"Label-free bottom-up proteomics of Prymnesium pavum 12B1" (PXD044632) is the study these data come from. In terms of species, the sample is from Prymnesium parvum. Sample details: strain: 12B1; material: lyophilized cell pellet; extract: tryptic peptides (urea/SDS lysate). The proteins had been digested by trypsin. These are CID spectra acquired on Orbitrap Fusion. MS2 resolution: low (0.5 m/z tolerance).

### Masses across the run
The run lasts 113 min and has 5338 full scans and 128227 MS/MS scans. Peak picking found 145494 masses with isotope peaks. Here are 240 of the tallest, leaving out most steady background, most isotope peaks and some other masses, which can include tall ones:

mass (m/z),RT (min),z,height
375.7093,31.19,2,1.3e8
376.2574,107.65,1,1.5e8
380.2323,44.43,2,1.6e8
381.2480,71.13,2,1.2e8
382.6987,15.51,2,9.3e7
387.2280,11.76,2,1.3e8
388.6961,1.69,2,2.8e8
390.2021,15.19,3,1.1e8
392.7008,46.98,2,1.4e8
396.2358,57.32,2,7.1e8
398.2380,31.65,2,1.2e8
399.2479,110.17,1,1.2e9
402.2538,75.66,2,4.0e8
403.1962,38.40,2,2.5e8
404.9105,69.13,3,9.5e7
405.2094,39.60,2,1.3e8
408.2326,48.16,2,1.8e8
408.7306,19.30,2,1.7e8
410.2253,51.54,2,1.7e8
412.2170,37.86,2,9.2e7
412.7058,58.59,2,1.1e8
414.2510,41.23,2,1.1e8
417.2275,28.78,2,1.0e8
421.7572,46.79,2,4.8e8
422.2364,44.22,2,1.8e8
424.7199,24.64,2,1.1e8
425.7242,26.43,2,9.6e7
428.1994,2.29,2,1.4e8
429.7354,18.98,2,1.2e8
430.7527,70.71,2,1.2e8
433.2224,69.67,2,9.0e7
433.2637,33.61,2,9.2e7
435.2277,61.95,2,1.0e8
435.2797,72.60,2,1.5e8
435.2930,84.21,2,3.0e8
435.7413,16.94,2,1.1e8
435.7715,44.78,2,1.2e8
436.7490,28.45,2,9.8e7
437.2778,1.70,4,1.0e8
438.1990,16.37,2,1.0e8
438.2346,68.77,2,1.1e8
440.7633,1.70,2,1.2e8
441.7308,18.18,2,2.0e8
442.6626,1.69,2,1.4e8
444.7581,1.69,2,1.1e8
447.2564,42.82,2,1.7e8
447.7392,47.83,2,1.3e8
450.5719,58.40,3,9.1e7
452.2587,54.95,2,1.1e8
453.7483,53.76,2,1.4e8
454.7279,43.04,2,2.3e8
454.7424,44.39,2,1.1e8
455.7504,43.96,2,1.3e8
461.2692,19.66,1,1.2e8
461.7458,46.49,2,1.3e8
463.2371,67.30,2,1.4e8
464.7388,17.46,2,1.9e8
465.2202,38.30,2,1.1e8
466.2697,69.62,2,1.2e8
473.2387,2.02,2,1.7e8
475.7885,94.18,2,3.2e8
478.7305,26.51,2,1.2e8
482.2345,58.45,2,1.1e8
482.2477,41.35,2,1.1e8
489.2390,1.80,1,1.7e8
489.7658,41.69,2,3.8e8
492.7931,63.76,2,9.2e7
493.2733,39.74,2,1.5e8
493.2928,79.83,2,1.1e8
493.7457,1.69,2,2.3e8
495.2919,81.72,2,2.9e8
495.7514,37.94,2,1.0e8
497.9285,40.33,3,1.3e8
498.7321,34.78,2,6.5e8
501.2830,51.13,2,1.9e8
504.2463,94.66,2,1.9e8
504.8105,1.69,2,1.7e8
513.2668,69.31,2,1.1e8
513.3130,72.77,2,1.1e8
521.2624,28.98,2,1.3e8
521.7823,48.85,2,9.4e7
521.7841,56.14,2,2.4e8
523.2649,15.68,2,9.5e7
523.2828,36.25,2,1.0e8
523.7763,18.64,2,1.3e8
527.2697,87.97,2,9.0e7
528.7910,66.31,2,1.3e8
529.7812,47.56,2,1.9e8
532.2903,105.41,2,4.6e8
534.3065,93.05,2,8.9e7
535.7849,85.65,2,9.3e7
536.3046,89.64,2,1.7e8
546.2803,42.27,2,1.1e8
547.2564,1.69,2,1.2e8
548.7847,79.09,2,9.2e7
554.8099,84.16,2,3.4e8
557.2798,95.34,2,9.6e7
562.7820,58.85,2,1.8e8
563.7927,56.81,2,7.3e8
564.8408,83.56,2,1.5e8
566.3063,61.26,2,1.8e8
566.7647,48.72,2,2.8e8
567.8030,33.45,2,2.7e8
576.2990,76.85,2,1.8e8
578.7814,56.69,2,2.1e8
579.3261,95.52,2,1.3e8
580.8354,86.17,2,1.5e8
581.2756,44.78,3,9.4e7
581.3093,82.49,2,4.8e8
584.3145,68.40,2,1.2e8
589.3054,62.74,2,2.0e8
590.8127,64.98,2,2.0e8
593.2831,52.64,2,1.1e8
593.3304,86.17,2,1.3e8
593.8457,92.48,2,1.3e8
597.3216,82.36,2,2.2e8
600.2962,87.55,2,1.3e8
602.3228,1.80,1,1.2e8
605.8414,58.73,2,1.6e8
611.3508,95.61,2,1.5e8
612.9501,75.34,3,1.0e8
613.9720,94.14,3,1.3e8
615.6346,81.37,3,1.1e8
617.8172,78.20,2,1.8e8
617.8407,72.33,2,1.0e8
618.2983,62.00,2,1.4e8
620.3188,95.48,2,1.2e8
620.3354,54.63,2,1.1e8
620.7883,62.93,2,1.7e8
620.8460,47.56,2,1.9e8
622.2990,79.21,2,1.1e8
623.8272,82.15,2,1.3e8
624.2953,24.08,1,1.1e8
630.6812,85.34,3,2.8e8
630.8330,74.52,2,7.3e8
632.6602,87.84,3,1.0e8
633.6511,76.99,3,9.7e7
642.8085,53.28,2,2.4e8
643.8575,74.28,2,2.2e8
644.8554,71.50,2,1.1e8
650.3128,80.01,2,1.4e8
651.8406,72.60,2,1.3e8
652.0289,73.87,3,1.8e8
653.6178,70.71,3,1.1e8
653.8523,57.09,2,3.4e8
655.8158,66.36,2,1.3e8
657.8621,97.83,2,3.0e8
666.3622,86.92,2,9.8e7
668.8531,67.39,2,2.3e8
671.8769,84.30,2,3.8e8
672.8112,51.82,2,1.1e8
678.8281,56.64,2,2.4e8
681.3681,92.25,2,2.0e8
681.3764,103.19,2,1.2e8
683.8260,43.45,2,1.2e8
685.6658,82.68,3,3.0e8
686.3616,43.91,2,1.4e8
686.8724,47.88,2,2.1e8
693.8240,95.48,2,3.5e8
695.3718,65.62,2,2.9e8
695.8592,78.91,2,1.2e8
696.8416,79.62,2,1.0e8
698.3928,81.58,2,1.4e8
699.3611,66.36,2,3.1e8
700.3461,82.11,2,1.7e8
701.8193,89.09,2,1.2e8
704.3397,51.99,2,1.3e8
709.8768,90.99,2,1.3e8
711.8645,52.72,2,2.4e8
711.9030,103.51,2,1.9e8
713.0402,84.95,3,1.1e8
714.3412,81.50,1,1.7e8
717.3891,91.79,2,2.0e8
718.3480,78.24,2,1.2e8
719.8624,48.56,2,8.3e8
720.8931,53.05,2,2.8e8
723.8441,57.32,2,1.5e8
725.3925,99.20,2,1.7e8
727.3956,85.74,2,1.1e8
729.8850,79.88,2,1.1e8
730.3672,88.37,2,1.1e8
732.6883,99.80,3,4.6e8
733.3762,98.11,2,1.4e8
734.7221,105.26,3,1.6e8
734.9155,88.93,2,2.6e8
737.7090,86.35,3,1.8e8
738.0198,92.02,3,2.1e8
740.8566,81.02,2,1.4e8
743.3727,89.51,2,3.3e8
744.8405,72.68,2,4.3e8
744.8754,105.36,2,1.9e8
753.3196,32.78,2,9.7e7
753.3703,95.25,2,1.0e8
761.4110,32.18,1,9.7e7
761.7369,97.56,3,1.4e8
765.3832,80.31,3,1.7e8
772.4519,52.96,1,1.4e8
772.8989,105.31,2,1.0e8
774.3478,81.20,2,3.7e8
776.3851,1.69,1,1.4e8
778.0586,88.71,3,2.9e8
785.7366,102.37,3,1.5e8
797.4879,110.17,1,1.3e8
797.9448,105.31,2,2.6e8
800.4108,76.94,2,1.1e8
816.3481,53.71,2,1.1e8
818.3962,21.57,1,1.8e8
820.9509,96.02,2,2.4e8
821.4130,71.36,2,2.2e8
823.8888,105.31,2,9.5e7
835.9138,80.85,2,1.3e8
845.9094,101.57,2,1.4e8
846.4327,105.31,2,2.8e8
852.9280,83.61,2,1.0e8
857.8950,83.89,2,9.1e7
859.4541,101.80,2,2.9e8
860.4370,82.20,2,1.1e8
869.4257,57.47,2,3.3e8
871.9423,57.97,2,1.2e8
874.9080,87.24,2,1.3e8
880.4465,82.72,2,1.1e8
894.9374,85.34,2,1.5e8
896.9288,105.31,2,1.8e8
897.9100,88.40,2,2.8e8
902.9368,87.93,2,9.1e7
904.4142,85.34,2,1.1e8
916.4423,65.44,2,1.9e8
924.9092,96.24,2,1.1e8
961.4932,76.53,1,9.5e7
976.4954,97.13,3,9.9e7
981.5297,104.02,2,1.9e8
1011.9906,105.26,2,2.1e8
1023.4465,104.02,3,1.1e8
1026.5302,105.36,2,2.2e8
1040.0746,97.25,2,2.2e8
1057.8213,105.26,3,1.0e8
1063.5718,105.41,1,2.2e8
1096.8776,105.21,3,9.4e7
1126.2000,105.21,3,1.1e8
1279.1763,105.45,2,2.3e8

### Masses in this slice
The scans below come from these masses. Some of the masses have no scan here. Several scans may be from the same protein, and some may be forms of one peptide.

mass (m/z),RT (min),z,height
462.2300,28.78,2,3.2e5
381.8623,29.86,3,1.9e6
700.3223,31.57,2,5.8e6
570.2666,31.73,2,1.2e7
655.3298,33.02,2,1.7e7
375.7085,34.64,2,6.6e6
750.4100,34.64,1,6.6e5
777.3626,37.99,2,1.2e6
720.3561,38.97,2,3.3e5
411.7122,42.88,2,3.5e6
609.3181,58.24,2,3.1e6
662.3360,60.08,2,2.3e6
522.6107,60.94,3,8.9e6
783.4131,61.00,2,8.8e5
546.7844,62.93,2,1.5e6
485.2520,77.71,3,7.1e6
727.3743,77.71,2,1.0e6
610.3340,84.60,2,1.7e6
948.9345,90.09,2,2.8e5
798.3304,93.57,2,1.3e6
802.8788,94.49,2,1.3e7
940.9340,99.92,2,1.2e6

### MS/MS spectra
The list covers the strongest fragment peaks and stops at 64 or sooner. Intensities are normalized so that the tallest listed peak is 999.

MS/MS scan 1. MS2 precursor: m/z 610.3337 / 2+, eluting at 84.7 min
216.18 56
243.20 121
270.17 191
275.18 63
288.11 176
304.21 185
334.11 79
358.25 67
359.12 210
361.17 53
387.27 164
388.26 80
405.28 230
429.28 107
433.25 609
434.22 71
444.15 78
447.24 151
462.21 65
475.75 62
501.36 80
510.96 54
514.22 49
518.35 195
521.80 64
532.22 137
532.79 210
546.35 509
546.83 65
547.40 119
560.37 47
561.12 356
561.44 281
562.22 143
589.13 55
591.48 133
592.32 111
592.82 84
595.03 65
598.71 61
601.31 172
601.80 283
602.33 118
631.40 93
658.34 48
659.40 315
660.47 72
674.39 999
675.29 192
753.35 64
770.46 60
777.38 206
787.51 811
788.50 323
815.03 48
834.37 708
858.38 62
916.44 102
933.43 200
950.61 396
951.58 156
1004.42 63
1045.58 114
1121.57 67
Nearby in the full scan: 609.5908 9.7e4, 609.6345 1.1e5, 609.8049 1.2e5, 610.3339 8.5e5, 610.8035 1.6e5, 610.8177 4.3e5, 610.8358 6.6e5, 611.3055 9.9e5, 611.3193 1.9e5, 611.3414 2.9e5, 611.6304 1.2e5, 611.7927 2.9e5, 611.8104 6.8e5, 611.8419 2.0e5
Annotated peaks: y2+ 304.21; y4+ 561.44; y5+ 674.39; y6+ 787.51; y7+ 950.61; y7++ 475.75; b3+ 270.17; b5+ 546.35; b6+ 659.40; b8+ 916.44; b9+ 1045.58; a4+ 405.28; a5+ 518.35; y3+ or b4+ 433.25; prec-H2O++ 601.31; b6+ 13C 660.47; y5+ 13C 675.29; y6+ 13C 788.50; y7+ 13C 951.58
Proposed sequence: VGLYILQEER
Confidence: very high, 99%
From: PDZ domain-containing protein (AB1Y20_016815, A0AB34ICC3)

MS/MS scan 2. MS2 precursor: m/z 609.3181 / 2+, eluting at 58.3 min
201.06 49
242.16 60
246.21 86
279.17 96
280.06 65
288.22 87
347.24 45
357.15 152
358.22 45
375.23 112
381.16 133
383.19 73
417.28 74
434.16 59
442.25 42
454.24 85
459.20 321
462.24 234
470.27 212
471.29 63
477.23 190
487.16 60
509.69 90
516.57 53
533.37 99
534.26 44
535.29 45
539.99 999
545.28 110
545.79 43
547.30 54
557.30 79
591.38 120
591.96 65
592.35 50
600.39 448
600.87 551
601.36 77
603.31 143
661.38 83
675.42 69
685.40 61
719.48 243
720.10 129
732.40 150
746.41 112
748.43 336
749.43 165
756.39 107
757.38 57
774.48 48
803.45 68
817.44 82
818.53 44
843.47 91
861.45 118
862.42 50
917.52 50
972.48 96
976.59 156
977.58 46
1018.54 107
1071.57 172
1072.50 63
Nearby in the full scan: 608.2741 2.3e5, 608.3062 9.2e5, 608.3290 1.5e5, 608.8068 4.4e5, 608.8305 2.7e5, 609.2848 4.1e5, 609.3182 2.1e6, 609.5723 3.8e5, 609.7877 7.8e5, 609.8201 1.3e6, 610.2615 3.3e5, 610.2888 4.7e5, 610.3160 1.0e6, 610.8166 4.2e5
Annotated peaks: y2+ 246.21; y3+ 375.23; y4+ 462.24; y5+ 533.37; y6+ 661.38; y7+ 748.43; y8+ 861.45; y9+ 976.59; y10++ 545.28; b3+ 242.16; b4+ 357.15; b5+ 470.27; b6+ 557.30; b7+ 685.40; b8+ 756.39; b9+ 843.47; b10+ 972.48; b11+ 1071.57; a5+ 442.25; prec-H2O++ 600.39; b5+ 13C 471.29; y5+ 13C 534.26; y7+ 13C 749.43; b8+ 13C 757.38; y8+ 13C 862.42; y9+ 13C 977.58
Proposed sequence: GAIDLSQASEVK
Confidence: very high, 99%
From: PDZ domain-containing protein (AB1Y20_016815, A0AB34ICC3)

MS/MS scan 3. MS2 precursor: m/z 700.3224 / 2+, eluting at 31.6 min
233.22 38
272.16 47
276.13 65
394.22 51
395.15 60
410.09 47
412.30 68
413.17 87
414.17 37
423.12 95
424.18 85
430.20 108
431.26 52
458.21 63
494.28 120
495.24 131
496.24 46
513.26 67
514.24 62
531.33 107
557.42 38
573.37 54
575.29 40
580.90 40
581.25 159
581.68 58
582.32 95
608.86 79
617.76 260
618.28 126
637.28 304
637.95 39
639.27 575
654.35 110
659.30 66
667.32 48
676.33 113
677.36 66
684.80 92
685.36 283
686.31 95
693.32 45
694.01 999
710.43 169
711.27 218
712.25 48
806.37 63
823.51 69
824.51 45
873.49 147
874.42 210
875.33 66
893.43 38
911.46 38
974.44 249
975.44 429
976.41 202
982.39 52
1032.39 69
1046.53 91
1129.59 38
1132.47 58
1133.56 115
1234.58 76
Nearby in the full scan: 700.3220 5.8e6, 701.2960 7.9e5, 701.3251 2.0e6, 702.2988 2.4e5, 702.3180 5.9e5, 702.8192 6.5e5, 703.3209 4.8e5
Annotated peaks: none
Proposed sequence: none found

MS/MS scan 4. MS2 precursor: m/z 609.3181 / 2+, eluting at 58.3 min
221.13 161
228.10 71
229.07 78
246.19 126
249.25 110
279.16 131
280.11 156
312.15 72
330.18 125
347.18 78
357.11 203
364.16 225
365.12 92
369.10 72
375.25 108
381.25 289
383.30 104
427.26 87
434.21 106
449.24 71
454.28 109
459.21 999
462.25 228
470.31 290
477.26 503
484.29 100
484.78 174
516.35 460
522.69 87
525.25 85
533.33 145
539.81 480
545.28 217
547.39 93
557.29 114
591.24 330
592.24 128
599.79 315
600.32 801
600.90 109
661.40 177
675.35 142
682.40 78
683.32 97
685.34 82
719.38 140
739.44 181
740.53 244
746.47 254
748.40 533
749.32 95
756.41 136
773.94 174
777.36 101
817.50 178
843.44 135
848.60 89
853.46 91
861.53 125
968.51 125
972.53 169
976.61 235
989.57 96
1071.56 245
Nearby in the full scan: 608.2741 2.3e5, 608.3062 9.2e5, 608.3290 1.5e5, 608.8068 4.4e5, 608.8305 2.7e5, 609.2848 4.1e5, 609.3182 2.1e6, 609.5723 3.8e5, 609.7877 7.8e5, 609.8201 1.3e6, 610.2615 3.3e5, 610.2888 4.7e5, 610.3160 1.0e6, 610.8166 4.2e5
Same precursor as scan 2 and at about the same time. Recurring here: scan 2's y3+, y4+, y5+, y6+, y7+, y8+, y9+ and y10++.
Annotated peaks: y2+ 246.19; y3+ 375.25; y4+ 462.25; y5+ 533.33; y6+ 661.40; y7+ 748.40; y8+ 861.53; y9+ 976.61; y10++ 545.28; b4+ 357.11; b5+ 470.31; b6+ 557.29; b7+ 685.34; b8+ 756.41; b9+ 843.44; b10+ 972.53; b11+ 1071.56; y2-H2O+ 228.10; y2-NH3+ 229.07; b8-NH3+ 739.44; prec-H2O++ 600.32; y7+ 13C 749.32
Proposed sequence: GAIDLSQASEVK
Confidence: very high, 99%
From: PDZ domain-containing protein (AB1Y20_016815, A0AB34ICC3)

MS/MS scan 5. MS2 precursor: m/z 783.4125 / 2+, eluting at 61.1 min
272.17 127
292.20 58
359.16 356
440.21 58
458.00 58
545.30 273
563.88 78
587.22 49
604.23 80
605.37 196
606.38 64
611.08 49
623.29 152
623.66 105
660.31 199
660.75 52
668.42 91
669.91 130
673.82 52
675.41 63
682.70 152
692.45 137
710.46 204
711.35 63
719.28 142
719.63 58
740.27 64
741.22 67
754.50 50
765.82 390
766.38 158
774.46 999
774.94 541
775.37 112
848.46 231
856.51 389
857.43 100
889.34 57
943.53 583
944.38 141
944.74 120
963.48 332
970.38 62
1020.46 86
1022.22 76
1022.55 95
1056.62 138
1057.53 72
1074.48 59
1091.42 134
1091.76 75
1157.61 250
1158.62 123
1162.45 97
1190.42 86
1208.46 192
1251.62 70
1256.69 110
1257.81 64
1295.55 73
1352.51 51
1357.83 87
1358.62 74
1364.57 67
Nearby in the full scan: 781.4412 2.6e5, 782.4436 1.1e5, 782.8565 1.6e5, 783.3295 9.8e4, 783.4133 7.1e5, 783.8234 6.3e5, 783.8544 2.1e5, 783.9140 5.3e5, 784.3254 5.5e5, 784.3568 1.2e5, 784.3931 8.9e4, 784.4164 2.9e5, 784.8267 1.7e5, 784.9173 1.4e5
Annotated peaks: y5+ 545.30; y8+ 856.51; y9+ 943.53; y10+ 1056.62; y11+ 1157.61; y12+ 1256.69; y13+ 1357.83; b6+ 623.29; b7+ 710.46; b3-H2O+ 292.20; b6-H2O+ 605.37; b7-H2O+ 692.45; prec-H2O++ 774.46; b7+ 13C 711.35; y8+ 13C 857.43; y9+ 13C 944.38; y10+ 13C 1057.53; y11+ 13C 1158.62; y12+ 13C 1257.81
Proposed sequence: AHTVTLSPDVVEAAR
Confidence: very high, 98%
From: Aconitate hydratase B (AB1Y20_016560, A0AB34IB11)

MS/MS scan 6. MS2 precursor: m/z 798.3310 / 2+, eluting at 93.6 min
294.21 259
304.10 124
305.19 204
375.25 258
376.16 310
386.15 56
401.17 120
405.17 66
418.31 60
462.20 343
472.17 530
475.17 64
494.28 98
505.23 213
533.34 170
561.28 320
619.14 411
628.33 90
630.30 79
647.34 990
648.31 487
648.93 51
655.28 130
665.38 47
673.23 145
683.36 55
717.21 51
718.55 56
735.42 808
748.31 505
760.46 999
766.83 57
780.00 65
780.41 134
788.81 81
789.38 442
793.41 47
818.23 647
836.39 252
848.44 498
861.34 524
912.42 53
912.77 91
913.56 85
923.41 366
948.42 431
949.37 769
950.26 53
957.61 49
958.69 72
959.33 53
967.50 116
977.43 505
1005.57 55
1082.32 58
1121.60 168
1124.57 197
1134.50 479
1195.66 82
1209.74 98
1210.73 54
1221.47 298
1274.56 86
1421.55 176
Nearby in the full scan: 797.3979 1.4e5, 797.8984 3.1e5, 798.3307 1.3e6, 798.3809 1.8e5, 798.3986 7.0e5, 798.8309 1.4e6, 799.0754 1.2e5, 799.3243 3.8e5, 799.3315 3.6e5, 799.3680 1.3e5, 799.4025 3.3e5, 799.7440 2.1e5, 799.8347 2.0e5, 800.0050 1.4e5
Annotated peaks: y2+ 304.10; y3+ 375.25; y4+ 462.20; y5+ 533.34; y7+ 735.42; y8+ 848.44; y9+ 977.43; y10+ 1124.57; y11+ 1195.66; b3+ 401.17; b4+ 472.17; b5+ 619.14; b6+ 748.31; b7+ 861.34; b8+ 948.42; b10+ 1134.50; b11+ 1221.47; b13+ 1421.55; y6-H2O+ 630.30; y7-H2O+ 717.21; y9-H2O+ 959.33; b12-H2O+ 1274.56; prec-H2O++ 789.38
Proposed sequence: C[+39.9949]EQAFELSDASAER
Confidence: moderate, 70%
Other possibilities: something unlisted - very low, 30%
From: Aconitate hydratase B (AB1Y20_016560, A0AB34IB11), if the peptide is right

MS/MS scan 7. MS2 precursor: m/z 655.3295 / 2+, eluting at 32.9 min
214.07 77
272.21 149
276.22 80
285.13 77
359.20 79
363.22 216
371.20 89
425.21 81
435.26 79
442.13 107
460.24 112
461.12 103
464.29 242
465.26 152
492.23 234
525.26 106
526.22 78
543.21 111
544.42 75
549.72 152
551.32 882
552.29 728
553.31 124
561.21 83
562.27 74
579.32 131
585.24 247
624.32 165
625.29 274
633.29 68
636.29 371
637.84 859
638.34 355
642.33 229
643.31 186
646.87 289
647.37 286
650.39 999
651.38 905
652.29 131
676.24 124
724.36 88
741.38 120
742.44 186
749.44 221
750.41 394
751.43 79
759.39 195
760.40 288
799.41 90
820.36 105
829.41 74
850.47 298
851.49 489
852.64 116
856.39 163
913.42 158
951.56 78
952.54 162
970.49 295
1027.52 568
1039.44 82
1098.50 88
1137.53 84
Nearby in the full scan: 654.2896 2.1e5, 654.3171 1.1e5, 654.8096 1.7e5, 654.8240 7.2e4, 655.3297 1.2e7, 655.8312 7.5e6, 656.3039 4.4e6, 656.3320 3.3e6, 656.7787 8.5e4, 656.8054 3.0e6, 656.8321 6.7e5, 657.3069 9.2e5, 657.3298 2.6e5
Annotated peaks: y2+ 276.22; y3+ 363.22; y4+ 464.29; y5+ 551.32; y6+ 650.39; y7+ 749.44; y8+ 850.47; y9+ 951.56; b3+ 272.21; b4+ 359.20; b5+ 460.24; b6+ 561.21; b8+ 759.39; y6-NH3+ 633.29; b5-H2O+ 442.13; b6-H2O+ 543.21; b7-H2O+ 642.33; b8-H2O+ 741.38; b9-NH3+ 829.41
Proposed sequence: VGDSTTVVSTSTR
Confidence: very high, 99%
From: Aconitate hydratase B (AB1Y20_016560, A0AB34IB11)

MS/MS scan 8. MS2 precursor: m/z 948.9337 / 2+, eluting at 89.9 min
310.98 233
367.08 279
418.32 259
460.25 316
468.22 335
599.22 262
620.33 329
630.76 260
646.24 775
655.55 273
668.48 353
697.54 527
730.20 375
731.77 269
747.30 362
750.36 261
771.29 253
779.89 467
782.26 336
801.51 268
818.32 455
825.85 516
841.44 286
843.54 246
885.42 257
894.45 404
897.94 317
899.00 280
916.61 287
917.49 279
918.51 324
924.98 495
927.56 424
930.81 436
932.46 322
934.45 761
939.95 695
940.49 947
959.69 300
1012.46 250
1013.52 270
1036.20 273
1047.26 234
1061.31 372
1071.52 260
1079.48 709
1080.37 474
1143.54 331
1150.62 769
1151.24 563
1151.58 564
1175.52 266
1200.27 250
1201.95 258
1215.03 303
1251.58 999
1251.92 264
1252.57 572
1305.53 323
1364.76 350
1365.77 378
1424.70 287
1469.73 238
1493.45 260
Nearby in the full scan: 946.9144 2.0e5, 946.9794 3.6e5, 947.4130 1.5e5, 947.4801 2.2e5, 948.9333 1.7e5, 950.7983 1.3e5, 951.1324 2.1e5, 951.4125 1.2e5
Annotated peaks: y3+ 367.08; y9+ 1079.48; y10+ 1150.62; y11+ 1251.58; y12+ 1364.76; b6+ 646.24; b7+ 747.30; b8+ 818.32; b7-NH3+ or y6+ 730.20; prec-H2O++ 939.95; y9+ 13C 1080.37
Proposed sequence: M[+15.9949]DAAQLTAEGYYSIYGK
Confidence: high, 90%
From: Aconitate hydratase B (AB1Y20_016560, A0AB34IB11)

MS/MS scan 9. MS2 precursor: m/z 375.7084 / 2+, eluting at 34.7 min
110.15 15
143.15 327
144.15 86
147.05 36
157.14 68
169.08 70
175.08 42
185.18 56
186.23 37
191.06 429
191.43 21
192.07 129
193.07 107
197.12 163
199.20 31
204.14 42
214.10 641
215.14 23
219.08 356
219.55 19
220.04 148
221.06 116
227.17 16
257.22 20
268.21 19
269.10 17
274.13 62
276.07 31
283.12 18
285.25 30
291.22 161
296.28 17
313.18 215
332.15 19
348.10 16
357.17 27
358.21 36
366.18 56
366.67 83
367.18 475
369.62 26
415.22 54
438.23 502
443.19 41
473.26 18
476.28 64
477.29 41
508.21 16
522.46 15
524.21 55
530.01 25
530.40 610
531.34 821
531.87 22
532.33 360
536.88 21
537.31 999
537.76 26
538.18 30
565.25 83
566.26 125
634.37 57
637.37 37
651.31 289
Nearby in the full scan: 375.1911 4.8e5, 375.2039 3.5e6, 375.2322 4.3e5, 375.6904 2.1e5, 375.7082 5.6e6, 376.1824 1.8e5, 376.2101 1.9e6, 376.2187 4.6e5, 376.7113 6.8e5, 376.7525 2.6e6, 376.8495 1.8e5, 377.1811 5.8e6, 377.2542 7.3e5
Annotated peaks: y1+ 147.05; y2+ 204.14; y3+ 291.22; y4+ 438.23; y5+ 537.31; y6+ 651.31; b2+ 214.10; b3+ 313.18; y3-NH3+ 274.13; y6-NH3+ 634.37; b2-NH3+ 197.12; b4-NH3+ 443.19; a3+ 285.25; prec-H2O++ 367.18
Proposed sequence: VNVFSGK
Confidence: very high, 99%
From: Aconitate hydratase B (AB1Y20_016560, A0AB34IB11)

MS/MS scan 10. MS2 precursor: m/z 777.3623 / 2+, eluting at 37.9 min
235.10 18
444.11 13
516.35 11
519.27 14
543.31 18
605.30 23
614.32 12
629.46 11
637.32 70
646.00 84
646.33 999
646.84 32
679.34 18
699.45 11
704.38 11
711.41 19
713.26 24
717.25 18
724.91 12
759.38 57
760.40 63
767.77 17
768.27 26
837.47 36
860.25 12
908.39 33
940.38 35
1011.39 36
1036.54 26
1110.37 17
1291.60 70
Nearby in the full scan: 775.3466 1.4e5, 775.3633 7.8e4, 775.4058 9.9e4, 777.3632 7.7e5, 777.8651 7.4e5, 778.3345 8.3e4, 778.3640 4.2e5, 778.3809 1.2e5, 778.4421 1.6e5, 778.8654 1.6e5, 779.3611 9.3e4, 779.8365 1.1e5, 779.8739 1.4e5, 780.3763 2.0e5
Annotated peaks: y5+ 519.27; y6+ 679.34; y8+ 837.47; y9+ 908.39; y10+ 1036.54; y13+ 1291.60; y13++ 646.00; b6+ 646.33; y13-H2O++ 637.32; a2+ 235.10; prec-H2O++ 768.27
Proposed sequence: VYPGTQASAC[+57.0215]GEVSK
Confidence: high, 90%
From: PDZ domain-containing protein (AB1Y20_016815, A0AB34ICC3)

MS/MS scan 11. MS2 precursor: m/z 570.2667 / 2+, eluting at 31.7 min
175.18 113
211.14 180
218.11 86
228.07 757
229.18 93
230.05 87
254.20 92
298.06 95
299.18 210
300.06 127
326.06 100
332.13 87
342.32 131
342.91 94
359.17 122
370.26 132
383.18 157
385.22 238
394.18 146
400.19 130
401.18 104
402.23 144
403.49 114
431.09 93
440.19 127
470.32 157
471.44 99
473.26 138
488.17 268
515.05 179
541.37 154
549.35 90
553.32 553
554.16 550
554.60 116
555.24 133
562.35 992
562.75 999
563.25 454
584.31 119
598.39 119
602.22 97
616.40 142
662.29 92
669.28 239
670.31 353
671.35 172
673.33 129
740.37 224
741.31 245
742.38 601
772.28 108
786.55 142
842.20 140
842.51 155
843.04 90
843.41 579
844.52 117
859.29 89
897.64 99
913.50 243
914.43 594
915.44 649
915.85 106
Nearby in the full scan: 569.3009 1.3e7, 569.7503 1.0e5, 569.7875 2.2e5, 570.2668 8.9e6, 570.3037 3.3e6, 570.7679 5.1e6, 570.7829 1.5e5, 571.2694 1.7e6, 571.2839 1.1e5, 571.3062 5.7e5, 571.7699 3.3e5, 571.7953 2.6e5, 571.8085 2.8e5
Annotated peaks: y1+ 175.18; y5+ 669.28; y6+ 740.37; b2+ 228.07; b3+ 299.18; b4+ 400.19; b2-NH3+ 211.14; b4-NH3+ 383.18
Proposed sequence: INATADDTYR
Confidence: very high, 99%
From: Aconitate hydratase B (AB1Y20_016560, A0AB34IB11)

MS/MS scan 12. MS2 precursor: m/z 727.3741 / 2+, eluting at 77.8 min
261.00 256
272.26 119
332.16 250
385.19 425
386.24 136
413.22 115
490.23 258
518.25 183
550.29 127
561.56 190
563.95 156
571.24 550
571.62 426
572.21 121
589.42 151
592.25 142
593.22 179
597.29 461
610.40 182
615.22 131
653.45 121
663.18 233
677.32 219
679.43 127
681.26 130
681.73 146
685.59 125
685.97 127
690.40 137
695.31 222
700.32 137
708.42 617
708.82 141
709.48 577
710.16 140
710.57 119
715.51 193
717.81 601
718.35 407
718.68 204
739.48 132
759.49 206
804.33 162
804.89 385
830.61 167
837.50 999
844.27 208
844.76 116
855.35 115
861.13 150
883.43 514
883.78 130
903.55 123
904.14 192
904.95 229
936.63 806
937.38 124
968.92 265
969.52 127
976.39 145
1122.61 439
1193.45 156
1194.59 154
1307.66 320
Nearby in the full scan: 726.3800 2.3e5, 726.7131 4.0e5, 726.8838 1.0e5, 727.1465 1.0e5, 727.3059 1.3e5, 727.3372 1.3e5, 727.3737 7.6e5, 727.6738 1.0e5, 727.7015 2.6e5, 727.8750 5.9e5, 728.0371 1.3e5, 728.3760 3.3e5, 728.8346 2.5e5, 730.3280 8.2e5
Annotated peaks: y5+ 571.24; y6+ 708.42; y7+ 837.50; y8+ 936.63; y9+ 1122.61; y10++ 597.29; b2+ 261.00; b3+ 332.16; b4+ 518.25; b7+ 883.43; b11+ 1307.66; y6-H2O+ 690.40; a4+ 490.23; a7+ 855.35; prec-H2O++ 718.35
Proposed sequence: MEAWVEHPTLLK
Confidence: very high, 99%
From: Aconitate hydratase B (AB1Y20_016560, A0AB34IB11)

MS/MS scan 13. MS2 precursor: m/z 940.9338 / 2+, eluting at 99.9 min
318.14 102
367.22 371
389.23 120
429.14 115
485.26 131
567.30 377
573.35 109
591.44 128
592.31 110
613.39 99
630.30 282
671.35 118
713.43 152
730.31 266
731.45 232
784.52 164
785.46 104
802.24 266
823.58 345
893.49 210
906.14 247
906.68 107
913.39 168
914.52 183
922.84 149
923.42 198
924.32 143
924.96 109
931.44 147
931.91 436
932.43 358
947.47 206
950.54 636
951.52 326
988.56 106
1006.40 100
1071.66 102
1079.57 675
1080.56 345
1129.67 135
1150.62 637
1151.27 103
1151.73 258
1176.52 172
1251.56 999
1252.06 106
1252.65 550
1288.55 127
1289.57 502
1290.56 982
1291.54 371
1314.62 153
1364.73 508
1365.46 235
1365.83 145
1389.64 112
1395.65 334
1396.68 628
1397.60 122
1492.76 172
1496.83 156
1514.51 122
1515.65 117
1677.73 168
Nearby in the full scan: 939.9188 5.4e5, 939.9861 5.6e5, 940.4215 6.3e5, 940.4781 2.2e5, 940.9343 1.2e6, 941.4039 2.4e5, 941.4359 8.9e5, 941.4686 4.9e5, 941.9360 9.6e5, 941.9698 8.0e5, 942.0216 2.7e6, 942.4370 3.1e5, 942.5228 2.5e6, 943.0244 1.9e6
Compared with scan 8, the neutral mass is about 16.00 Da lighter. Shared peaks include that scan's y3+, y9+, y10+, y11+ and y12+. Shifted by that mass: that scan's b6+ to 630.30, b8+ to 802.24.
Annotated peaks: y3+ 367.22; y5+ 567.30; y6+ 730.31; y7+ 893.49; y8+ 950.54; y9+ 1079.57; y10+ 1150.62; y11+ 1251.56; y12+ 1364.73; y13+ 1492.76; b3+ 318.14; b4+ 389.23; b6+ 630.30; b8+ 802.24; b9+ 931.44; b10+ 988.56; b12+ 1314.62; b15+ 1677.73; b6-NH3+ 613.39; b8-H2O+ 784.52; b9-H2O+ 913.39; b9-NH3+ 914.52; b14-H2O+ 1496.83; b7-H2O+ or y6-NH3+ 713.43; prec-H2O++ 931.91; b8-H2O+ 13C 785.46; y8+ 13C 951.52; y9+ 13C 1080.56
Proposed sequence: MDAAQLTAEGYYSIYGK
Confidence: very high, 99%
From: Aconitate hydratase B (AB1Y20_016560, A0AB34IB11)

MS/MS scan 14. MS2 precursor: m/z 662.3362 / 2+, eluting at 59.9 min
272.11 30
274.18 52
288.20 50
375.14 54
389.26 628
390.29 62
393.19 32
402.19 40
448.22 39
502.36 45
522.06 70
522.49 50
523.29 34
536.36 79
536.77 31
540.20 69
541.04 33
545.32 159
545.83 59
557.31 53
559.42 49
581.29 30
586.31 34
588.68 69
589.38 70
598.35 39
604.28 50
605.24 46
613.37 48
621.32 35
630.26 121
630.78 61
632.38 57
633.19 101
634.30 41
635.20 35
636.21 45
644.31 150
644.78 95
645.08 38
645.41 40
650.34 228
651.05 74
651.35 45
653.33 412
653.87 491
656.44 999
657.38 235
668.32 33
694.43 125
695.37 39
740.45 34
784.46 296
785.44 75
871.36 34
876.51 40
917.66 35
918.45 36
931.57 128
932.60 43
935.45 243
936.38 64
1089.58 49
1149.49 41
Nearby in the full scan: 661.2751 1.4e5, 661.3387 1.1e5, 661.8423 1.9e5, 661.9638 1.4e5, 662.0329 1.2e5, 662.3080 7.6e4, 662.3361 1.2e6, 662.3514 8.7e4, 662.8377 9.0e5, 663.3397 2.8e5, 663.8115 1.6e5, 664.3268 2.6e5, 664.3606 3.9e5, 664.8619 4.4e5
Annotated peaks: y2+ 288.20; y3+ 389.26; y4+ 502.36; y5+ 559.42; y6+ 656.44; y7+ 784.46; y8+ 931.57; y10+ 1089.58; y10++ 545.32; b4+ 393.19; b5+ 540.20; b6+ 668.32; b9+ 935.45; b11+ 1149.49; b3-H2O+ 274.18; b4-H2O+ 375.14; b6-H2O+ 650.34; b9-NH3+ 918.45; prec-H2O++ 653.33; y3+ 13C 390.29; b5+ 13C 541.04; y6+ 13C 657.38; y7+ 13C 785.44; y8+ 13C 932.60; b9+ 13C 936.38
Proposed sequence: FSGTM[+15.9949]QPGITLR
Confidence: very high, 99%
From: Aconitate hydratase B (AB1Y20_016560, A0AB34IB11)

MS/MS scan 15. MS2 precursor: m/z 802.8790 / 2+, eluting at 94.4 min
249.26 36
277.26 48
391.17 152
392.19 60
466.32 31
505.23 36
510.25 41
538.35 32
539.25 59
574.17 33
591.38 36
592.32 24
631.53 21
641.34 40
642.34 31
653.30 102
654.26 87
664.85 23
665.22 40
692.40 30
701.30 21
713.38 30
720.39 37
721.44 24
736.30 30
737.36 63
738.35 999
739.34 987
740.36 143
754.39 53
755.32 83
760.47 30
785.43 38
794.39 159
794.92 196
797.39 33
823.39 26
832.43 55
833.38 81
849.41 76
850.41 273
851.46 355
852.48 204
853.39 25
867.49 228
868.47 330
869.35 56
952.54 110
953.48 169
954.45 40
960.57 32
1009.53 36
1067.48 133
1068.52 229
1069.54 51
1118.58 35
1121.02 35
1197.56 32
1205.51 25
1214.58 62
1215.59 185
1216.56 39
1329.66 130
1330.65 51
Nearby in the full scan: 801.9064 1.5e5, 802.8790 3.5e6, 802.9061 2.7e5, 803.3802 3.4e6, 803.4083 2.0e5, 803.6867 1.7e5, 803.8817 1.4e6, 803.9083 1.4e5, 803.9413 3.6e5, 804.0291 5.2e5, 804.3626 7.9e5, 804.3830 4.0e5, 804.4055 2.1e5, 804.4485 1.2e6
Annotated peaks: y5+ 641.34; y6+ 738.35; y7+ 851.46; y8+ 952.54; y9+ 1067.48; y11++ 664.85; b2+ 277.26; b4+ 538.35; b5+ 653.30; b6+ 754.39; b7+ 867.49; y6-H2O+ 720.39; y7-H2O+ 833.38; b6-H2O+ 736.30; b6-NH3+ 737.36; b7-H2O+ 849.41; b7-NH3+ 850.41; a2+ 249.26; a4+ 510.25; y3+ or b3+ 391.17; y7+ 13C 852.48
Proposed sequence: YLNFDTLPSYTDR
Confidence: very high, 99%
From: Aconitate hydratase B (AB1Y20_016560, A0AB34IB11)

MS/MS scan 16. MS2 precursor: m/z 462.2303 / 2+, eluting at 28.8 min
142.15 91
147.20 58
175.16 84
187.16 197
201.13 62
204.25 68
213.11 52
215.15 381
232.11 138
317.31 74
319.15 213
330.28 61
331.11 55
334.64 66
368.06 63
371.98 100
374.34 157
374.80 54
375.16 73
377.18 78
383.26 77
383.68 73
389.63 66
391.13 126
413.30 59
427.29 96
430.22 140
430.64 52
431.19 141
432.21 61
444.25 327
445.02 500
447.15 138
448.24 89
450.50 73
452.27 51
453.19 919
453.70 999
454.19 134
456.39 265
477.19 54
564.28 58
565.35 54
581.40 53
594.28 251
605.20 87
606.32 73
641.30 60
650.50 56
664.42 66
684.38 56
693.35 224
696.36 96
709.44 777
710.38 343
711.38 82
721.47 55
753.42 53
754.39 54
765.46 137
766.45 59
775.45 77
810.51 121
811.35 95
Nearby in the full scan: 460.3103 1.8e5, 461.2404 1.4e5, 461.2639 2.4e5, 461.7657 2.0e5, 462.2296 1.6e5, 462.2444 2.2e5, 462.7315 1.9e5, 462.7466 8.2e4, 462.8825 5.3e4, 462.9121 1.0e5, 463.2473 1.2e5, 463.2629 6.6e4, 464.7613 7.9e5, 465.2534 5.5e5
Annotated peaks: y1+ 175.16; y3+ 319.15; y4+ 447.15; y5+ 594.28; y6+ 709.44; y7+ 810.51; b2+ 215.15; b3+ 330.28; b4+ 477.19; b5+ 605.20; y4-NH3+ 430.22; a2+ 187.16; prec-H2O++ 453.70; y6+ 13C 710.38
Proposed sequence: LTDFQGSR
Confidence: high, 90%
From: Protein kinase domain-containing protein (AB1Y20_012850, A0AB34ILG7)

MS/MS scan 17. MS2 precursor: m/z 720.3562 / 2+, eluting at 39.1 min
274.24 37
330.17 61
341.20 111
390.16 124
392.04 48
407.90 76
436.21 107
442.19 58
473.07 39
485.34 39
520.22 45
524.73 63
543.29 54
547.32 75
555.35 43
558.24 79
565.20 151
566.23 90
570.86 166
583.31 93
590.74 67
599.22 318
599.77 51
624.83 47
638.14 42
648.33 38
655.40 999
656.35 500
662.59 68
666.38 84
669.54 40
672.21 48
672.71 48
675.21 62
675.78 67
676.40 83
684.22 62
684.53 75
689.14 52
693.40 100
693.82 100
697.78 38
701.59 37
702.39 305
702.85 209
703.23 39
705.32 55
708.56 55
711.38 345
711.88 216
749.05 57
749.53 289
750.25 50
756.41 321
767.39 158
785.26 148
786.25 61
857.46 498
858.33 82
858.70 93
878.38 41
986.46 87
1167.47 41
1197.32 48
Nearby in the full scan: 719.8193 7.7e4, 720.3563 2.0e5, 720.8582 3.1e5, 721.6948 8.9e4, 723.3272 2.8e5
Annotated peaks: y4+ 390.16; y6+ 558.24; y7+ 655.40; y8+ 756.41; y9+ 857.46; y10+ 986.46; y12++ 570.86; y13++ 599.22; b6+ 583.31; b7+ 684.22; b8+ 785.26; b5-H2O+ 436.21; b6-H2O+ 565.20; b7-H2O+ 666.38; b8-H2O+ 767.39; a6+ 555.35; prec-H2O++ 711.38; y7+ 13C 656.35; b8+ 13C 786.25; y9+ 13C 858.33
Proposed sequence: ELGPGETTPPAGSAR
Confidence: very high, 99%
From: ShKT domain-containing protein (AB1Y20_018258, A0AB34JR98)

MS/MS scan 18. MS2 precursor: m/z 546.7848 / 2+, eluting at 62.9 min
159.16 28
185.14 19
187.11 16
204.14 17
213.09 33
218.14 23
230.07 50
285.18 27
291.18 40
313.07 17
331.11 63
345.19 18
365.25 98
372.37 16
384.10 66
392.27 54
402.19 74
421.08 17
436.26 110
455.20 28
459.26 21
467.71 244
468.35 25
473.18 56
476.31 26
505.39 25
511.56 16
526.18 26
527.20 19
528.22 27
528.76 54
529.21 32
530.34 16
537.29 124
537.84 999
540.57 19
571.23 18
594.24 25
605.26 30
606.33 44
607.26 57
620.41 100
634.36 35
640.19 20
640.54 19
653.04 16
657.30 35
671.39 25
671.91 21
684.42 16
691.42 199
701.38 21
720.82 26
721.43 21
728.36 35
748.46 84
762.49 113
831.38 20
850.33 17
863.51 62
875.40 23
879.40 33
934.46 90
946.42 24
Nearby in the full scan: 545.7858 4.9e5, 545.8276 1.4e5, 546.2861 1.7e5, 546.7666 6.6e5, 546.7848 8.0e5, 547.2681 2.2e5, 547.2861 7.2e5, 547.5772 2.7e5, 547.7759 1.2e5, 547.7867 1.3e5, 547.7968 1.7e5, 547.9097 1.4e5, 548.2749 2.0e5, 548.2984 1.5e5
Annotated peaks: y2+ 218.14; y3+ 365.25; y4+ 436.26; y6+ 620.41; y7+ 691.42; y8+ 762.49; y9+ 863.51; b2+ 230.07; b3+ 331.11; b4+ 402.19; b5+ 473.18; b7+ 657.30; b8+ 728.36; b9+ 875.40; b10+ 946.42; b2-NH3+ 213.09; b4-H2O+ 384.10; b5-H2O+ 455.20; b6-H2O+ 526.18; prec-H2O++ 537.84
Proposed sequence: DNTAAAIAFAK
Confidence: very high, 99%
From: PDZ domain-containing protein (AB1Y20_016815, A0AB34ICC3)

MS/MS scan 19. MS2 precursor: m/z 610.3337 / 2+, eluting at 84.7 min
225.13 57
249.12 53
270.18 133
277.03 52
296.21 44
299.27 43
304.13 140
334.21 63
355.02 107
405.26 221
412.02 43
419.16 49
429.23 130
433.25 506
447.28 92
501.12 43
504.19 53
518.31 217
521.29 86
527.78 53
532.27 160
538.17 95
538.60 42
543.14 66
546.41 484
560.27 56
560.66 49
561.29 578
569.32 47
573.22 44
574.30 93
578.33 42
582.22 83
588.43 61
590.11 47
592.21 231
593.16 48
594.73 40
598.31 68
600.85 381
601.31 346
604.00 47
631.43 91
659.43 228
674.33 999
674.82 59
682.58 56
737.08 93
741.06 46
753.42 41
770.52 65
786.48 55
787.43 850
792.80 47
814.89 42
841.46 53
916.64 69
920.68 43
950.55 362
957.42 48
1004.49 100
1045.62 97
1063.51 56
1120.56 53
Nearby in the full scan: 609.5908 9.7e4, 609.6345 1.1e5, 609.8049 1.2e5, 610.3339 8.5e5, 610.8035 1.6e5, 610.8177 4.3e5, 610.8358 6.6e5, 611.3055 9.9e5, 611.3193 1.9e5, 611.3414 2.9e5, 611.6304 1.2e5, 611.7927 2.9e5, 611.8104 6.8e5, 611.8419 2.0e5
The same precursor as scan 1 and at about the same time. The peaks in common include scan 1's b5+, b6+, b8+, y2+, y4+, y5+, y6+ and y7+.
Annotated peaks: y2+ 304.13; y4+ 561.29; y5+ 674.33; y6+ 787.43; y7+ 950.55; y8+ 1063.51; y8++ 532.27; y9+ 1120.56; b3+ 270.18; b5+ 546.41; b6+ 659.43; b8+ 916.64; a4+ 405.26; a5+ 518.31; a6+ 631.43; y3+ or b4+ 433.25; b9+ or y8-H2O+ 1045.62; prec-H2O++ 600.85
Proposed sequence: VGLYILQEER
Confidence: very high, 99%
From: PDZ domain-containing protein (AB1Y20_016815, A0AB34ICC3)

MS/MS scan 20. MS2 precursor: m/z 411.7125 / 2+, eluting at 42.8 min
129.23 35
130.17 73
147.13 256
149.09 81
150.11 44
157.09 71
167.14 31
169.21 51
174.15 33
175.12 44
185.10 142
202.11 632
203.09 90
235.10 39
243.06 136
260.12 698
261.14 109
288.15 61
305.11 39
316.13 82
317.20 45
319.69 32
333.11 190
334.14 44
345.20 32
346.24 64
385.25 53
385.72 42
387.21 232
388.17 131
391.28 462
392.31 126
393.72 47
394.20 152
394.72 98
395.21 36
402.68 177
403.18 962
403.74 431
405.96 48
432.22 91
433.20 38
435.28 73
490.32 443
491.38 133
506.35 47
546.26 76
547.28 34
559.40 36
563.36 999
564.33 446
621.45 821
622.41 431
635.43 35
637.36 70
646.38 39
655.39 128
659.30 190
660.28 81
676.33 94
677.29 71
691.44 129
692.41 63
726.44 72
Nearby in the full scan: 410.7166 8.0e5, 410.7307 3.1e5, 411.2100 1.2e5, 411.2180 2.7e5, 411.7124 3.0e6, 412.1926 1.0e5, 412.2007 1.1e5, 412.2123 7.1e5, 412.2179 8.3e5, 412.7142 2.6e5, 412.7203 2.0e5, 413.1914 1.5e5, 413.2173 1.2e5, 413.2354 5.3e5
Annotated peaks: y1+ 147.13; y2+ 260.12; y3+ 391.28; y4+ 490.32; y5+ 621.45; b2+ 202.11; b3+ 333.11; b4+ 432.22; b5+ 563.36; b6+ 676.33; y1-NH3+ 130.17; b2-NH3+ 185.10; b3-NH3+ 316.13; b5-NH3+ 546.26; b6-NH3+ 659.30; a2+ 174.15; a3+ 305.11; prec-H2O++ 403.18; y3+ 13C 392.31; y4+ 13C 491.38; b5-NH3+ 13C 547.28; b5+ 13C 564.33; y5+ 13C 622.41; b6-NH3+ 13C 660.28
Proposed sequence: SNMVMLK
Confidence: very high, 99%
From: Aconitate hydratase B (AB1Y20_016560, A0AB34IB11)

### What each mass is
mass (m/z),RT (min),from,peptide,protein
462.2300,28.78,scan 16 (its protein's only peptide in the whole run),LTDFQGSR,Protein kinase domain-containing protein (A0AB34ILG7) (rests on one peptide)
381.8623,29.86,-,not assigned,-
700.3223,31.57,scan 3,not assigned,-
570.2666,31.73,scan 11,INATADDTYR,Aconitate hydratase B (A0AB34IB11)
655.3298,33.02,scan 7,VGDSTTVVSTSTR,Aconitate hydratase B (A0AB34IB11)
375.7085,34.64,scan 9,VNVFSGK,Aconitate hydratase B (A0AB34IB11)
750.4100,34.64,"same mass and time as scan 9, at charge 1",VNVFSGK,Aconitate hydratase B (A0AB34IB11)
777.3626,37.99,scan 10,VYPGTQASAC[+57.0215]GEVSK,PDZ domain-containing protein (A0AB34ICC3)
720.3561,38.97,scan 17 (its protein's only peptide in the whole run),ELGPGETTPPAGSAR,ShKT domain-containing protein (A0AB34JR98) (rests on one peptide)
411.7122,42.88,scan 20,SNMVMLK,Aconitate hydratase B (A0AB34IB11)
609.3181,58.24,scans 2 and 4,GAIDLSQASEVK,PDZ domain-containing protein (A0AB34ICC3)
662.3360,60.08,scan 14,FSGTM[+15.9949]QPGITLR,Aconitate hydratase B (A0AB34IB11)
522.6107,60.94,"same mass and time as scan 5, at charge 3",AHTVTLSPDVVEAAR,Aconitate hydratase B (A0AB34IB11)
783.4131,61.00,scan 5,AHTVTLSPDVVEAAR,Aconitate hydratase B (A0AB34IB11)
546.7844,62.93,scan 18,DNTAAAIAFAK,PDZ domain-containing protein (A0AB34ICC3)
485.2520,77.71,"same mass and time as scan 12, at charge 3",MEAWVEHPTLLK,Aconitate hydratase B (A0AB34IB11)
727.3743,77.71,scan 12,MEAWVEHPTLLK,Aconitate hydratase B (A0AB34IB11)
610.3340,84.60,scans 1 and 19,VGLYILQEER,PDZ domain-containing protein (A0AB34ICC3)
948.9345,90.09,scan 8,M[+15.9949]DAAQLTAEGYYSIYGK,Aconitate hydratase B (A0AB34IB11)
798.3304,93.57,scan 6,C[+39.9949]EQAFELSDASAER (uncertain),"Aconitate hydratase B (A0AB34IB11), if the peptide is right"
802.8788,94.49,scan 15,YLNFDTLPSYTDR,Aconitate hydratase B (A0AB34IB11)
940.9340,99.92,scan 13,MDAAQLTAEGYYSIYGK,Aconitate hydratase B (A0AB34IB11)

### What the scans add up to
- Scans 1, 2, 4, 10, 18 and 19: 4 peptides of PDZ domain-containing protein (AB1Y20_016815, A0AB34ICC3). These scans cover residues 41-51, 155-169, 266-277 and 618-627 of its 925 residues.
- Scans 5, 7, 8, 9, 11, 12, 13, 14, 15 and 20: 9 peptides of Aconitate hydratase B (AB1Y20_016560, A0AB34IB11). These scans cover residues 561-572, 596-602, 647-653, 673-684, 768-784, 804-816 and 858-895 of its 900 residues. Scan 6 may belong here too.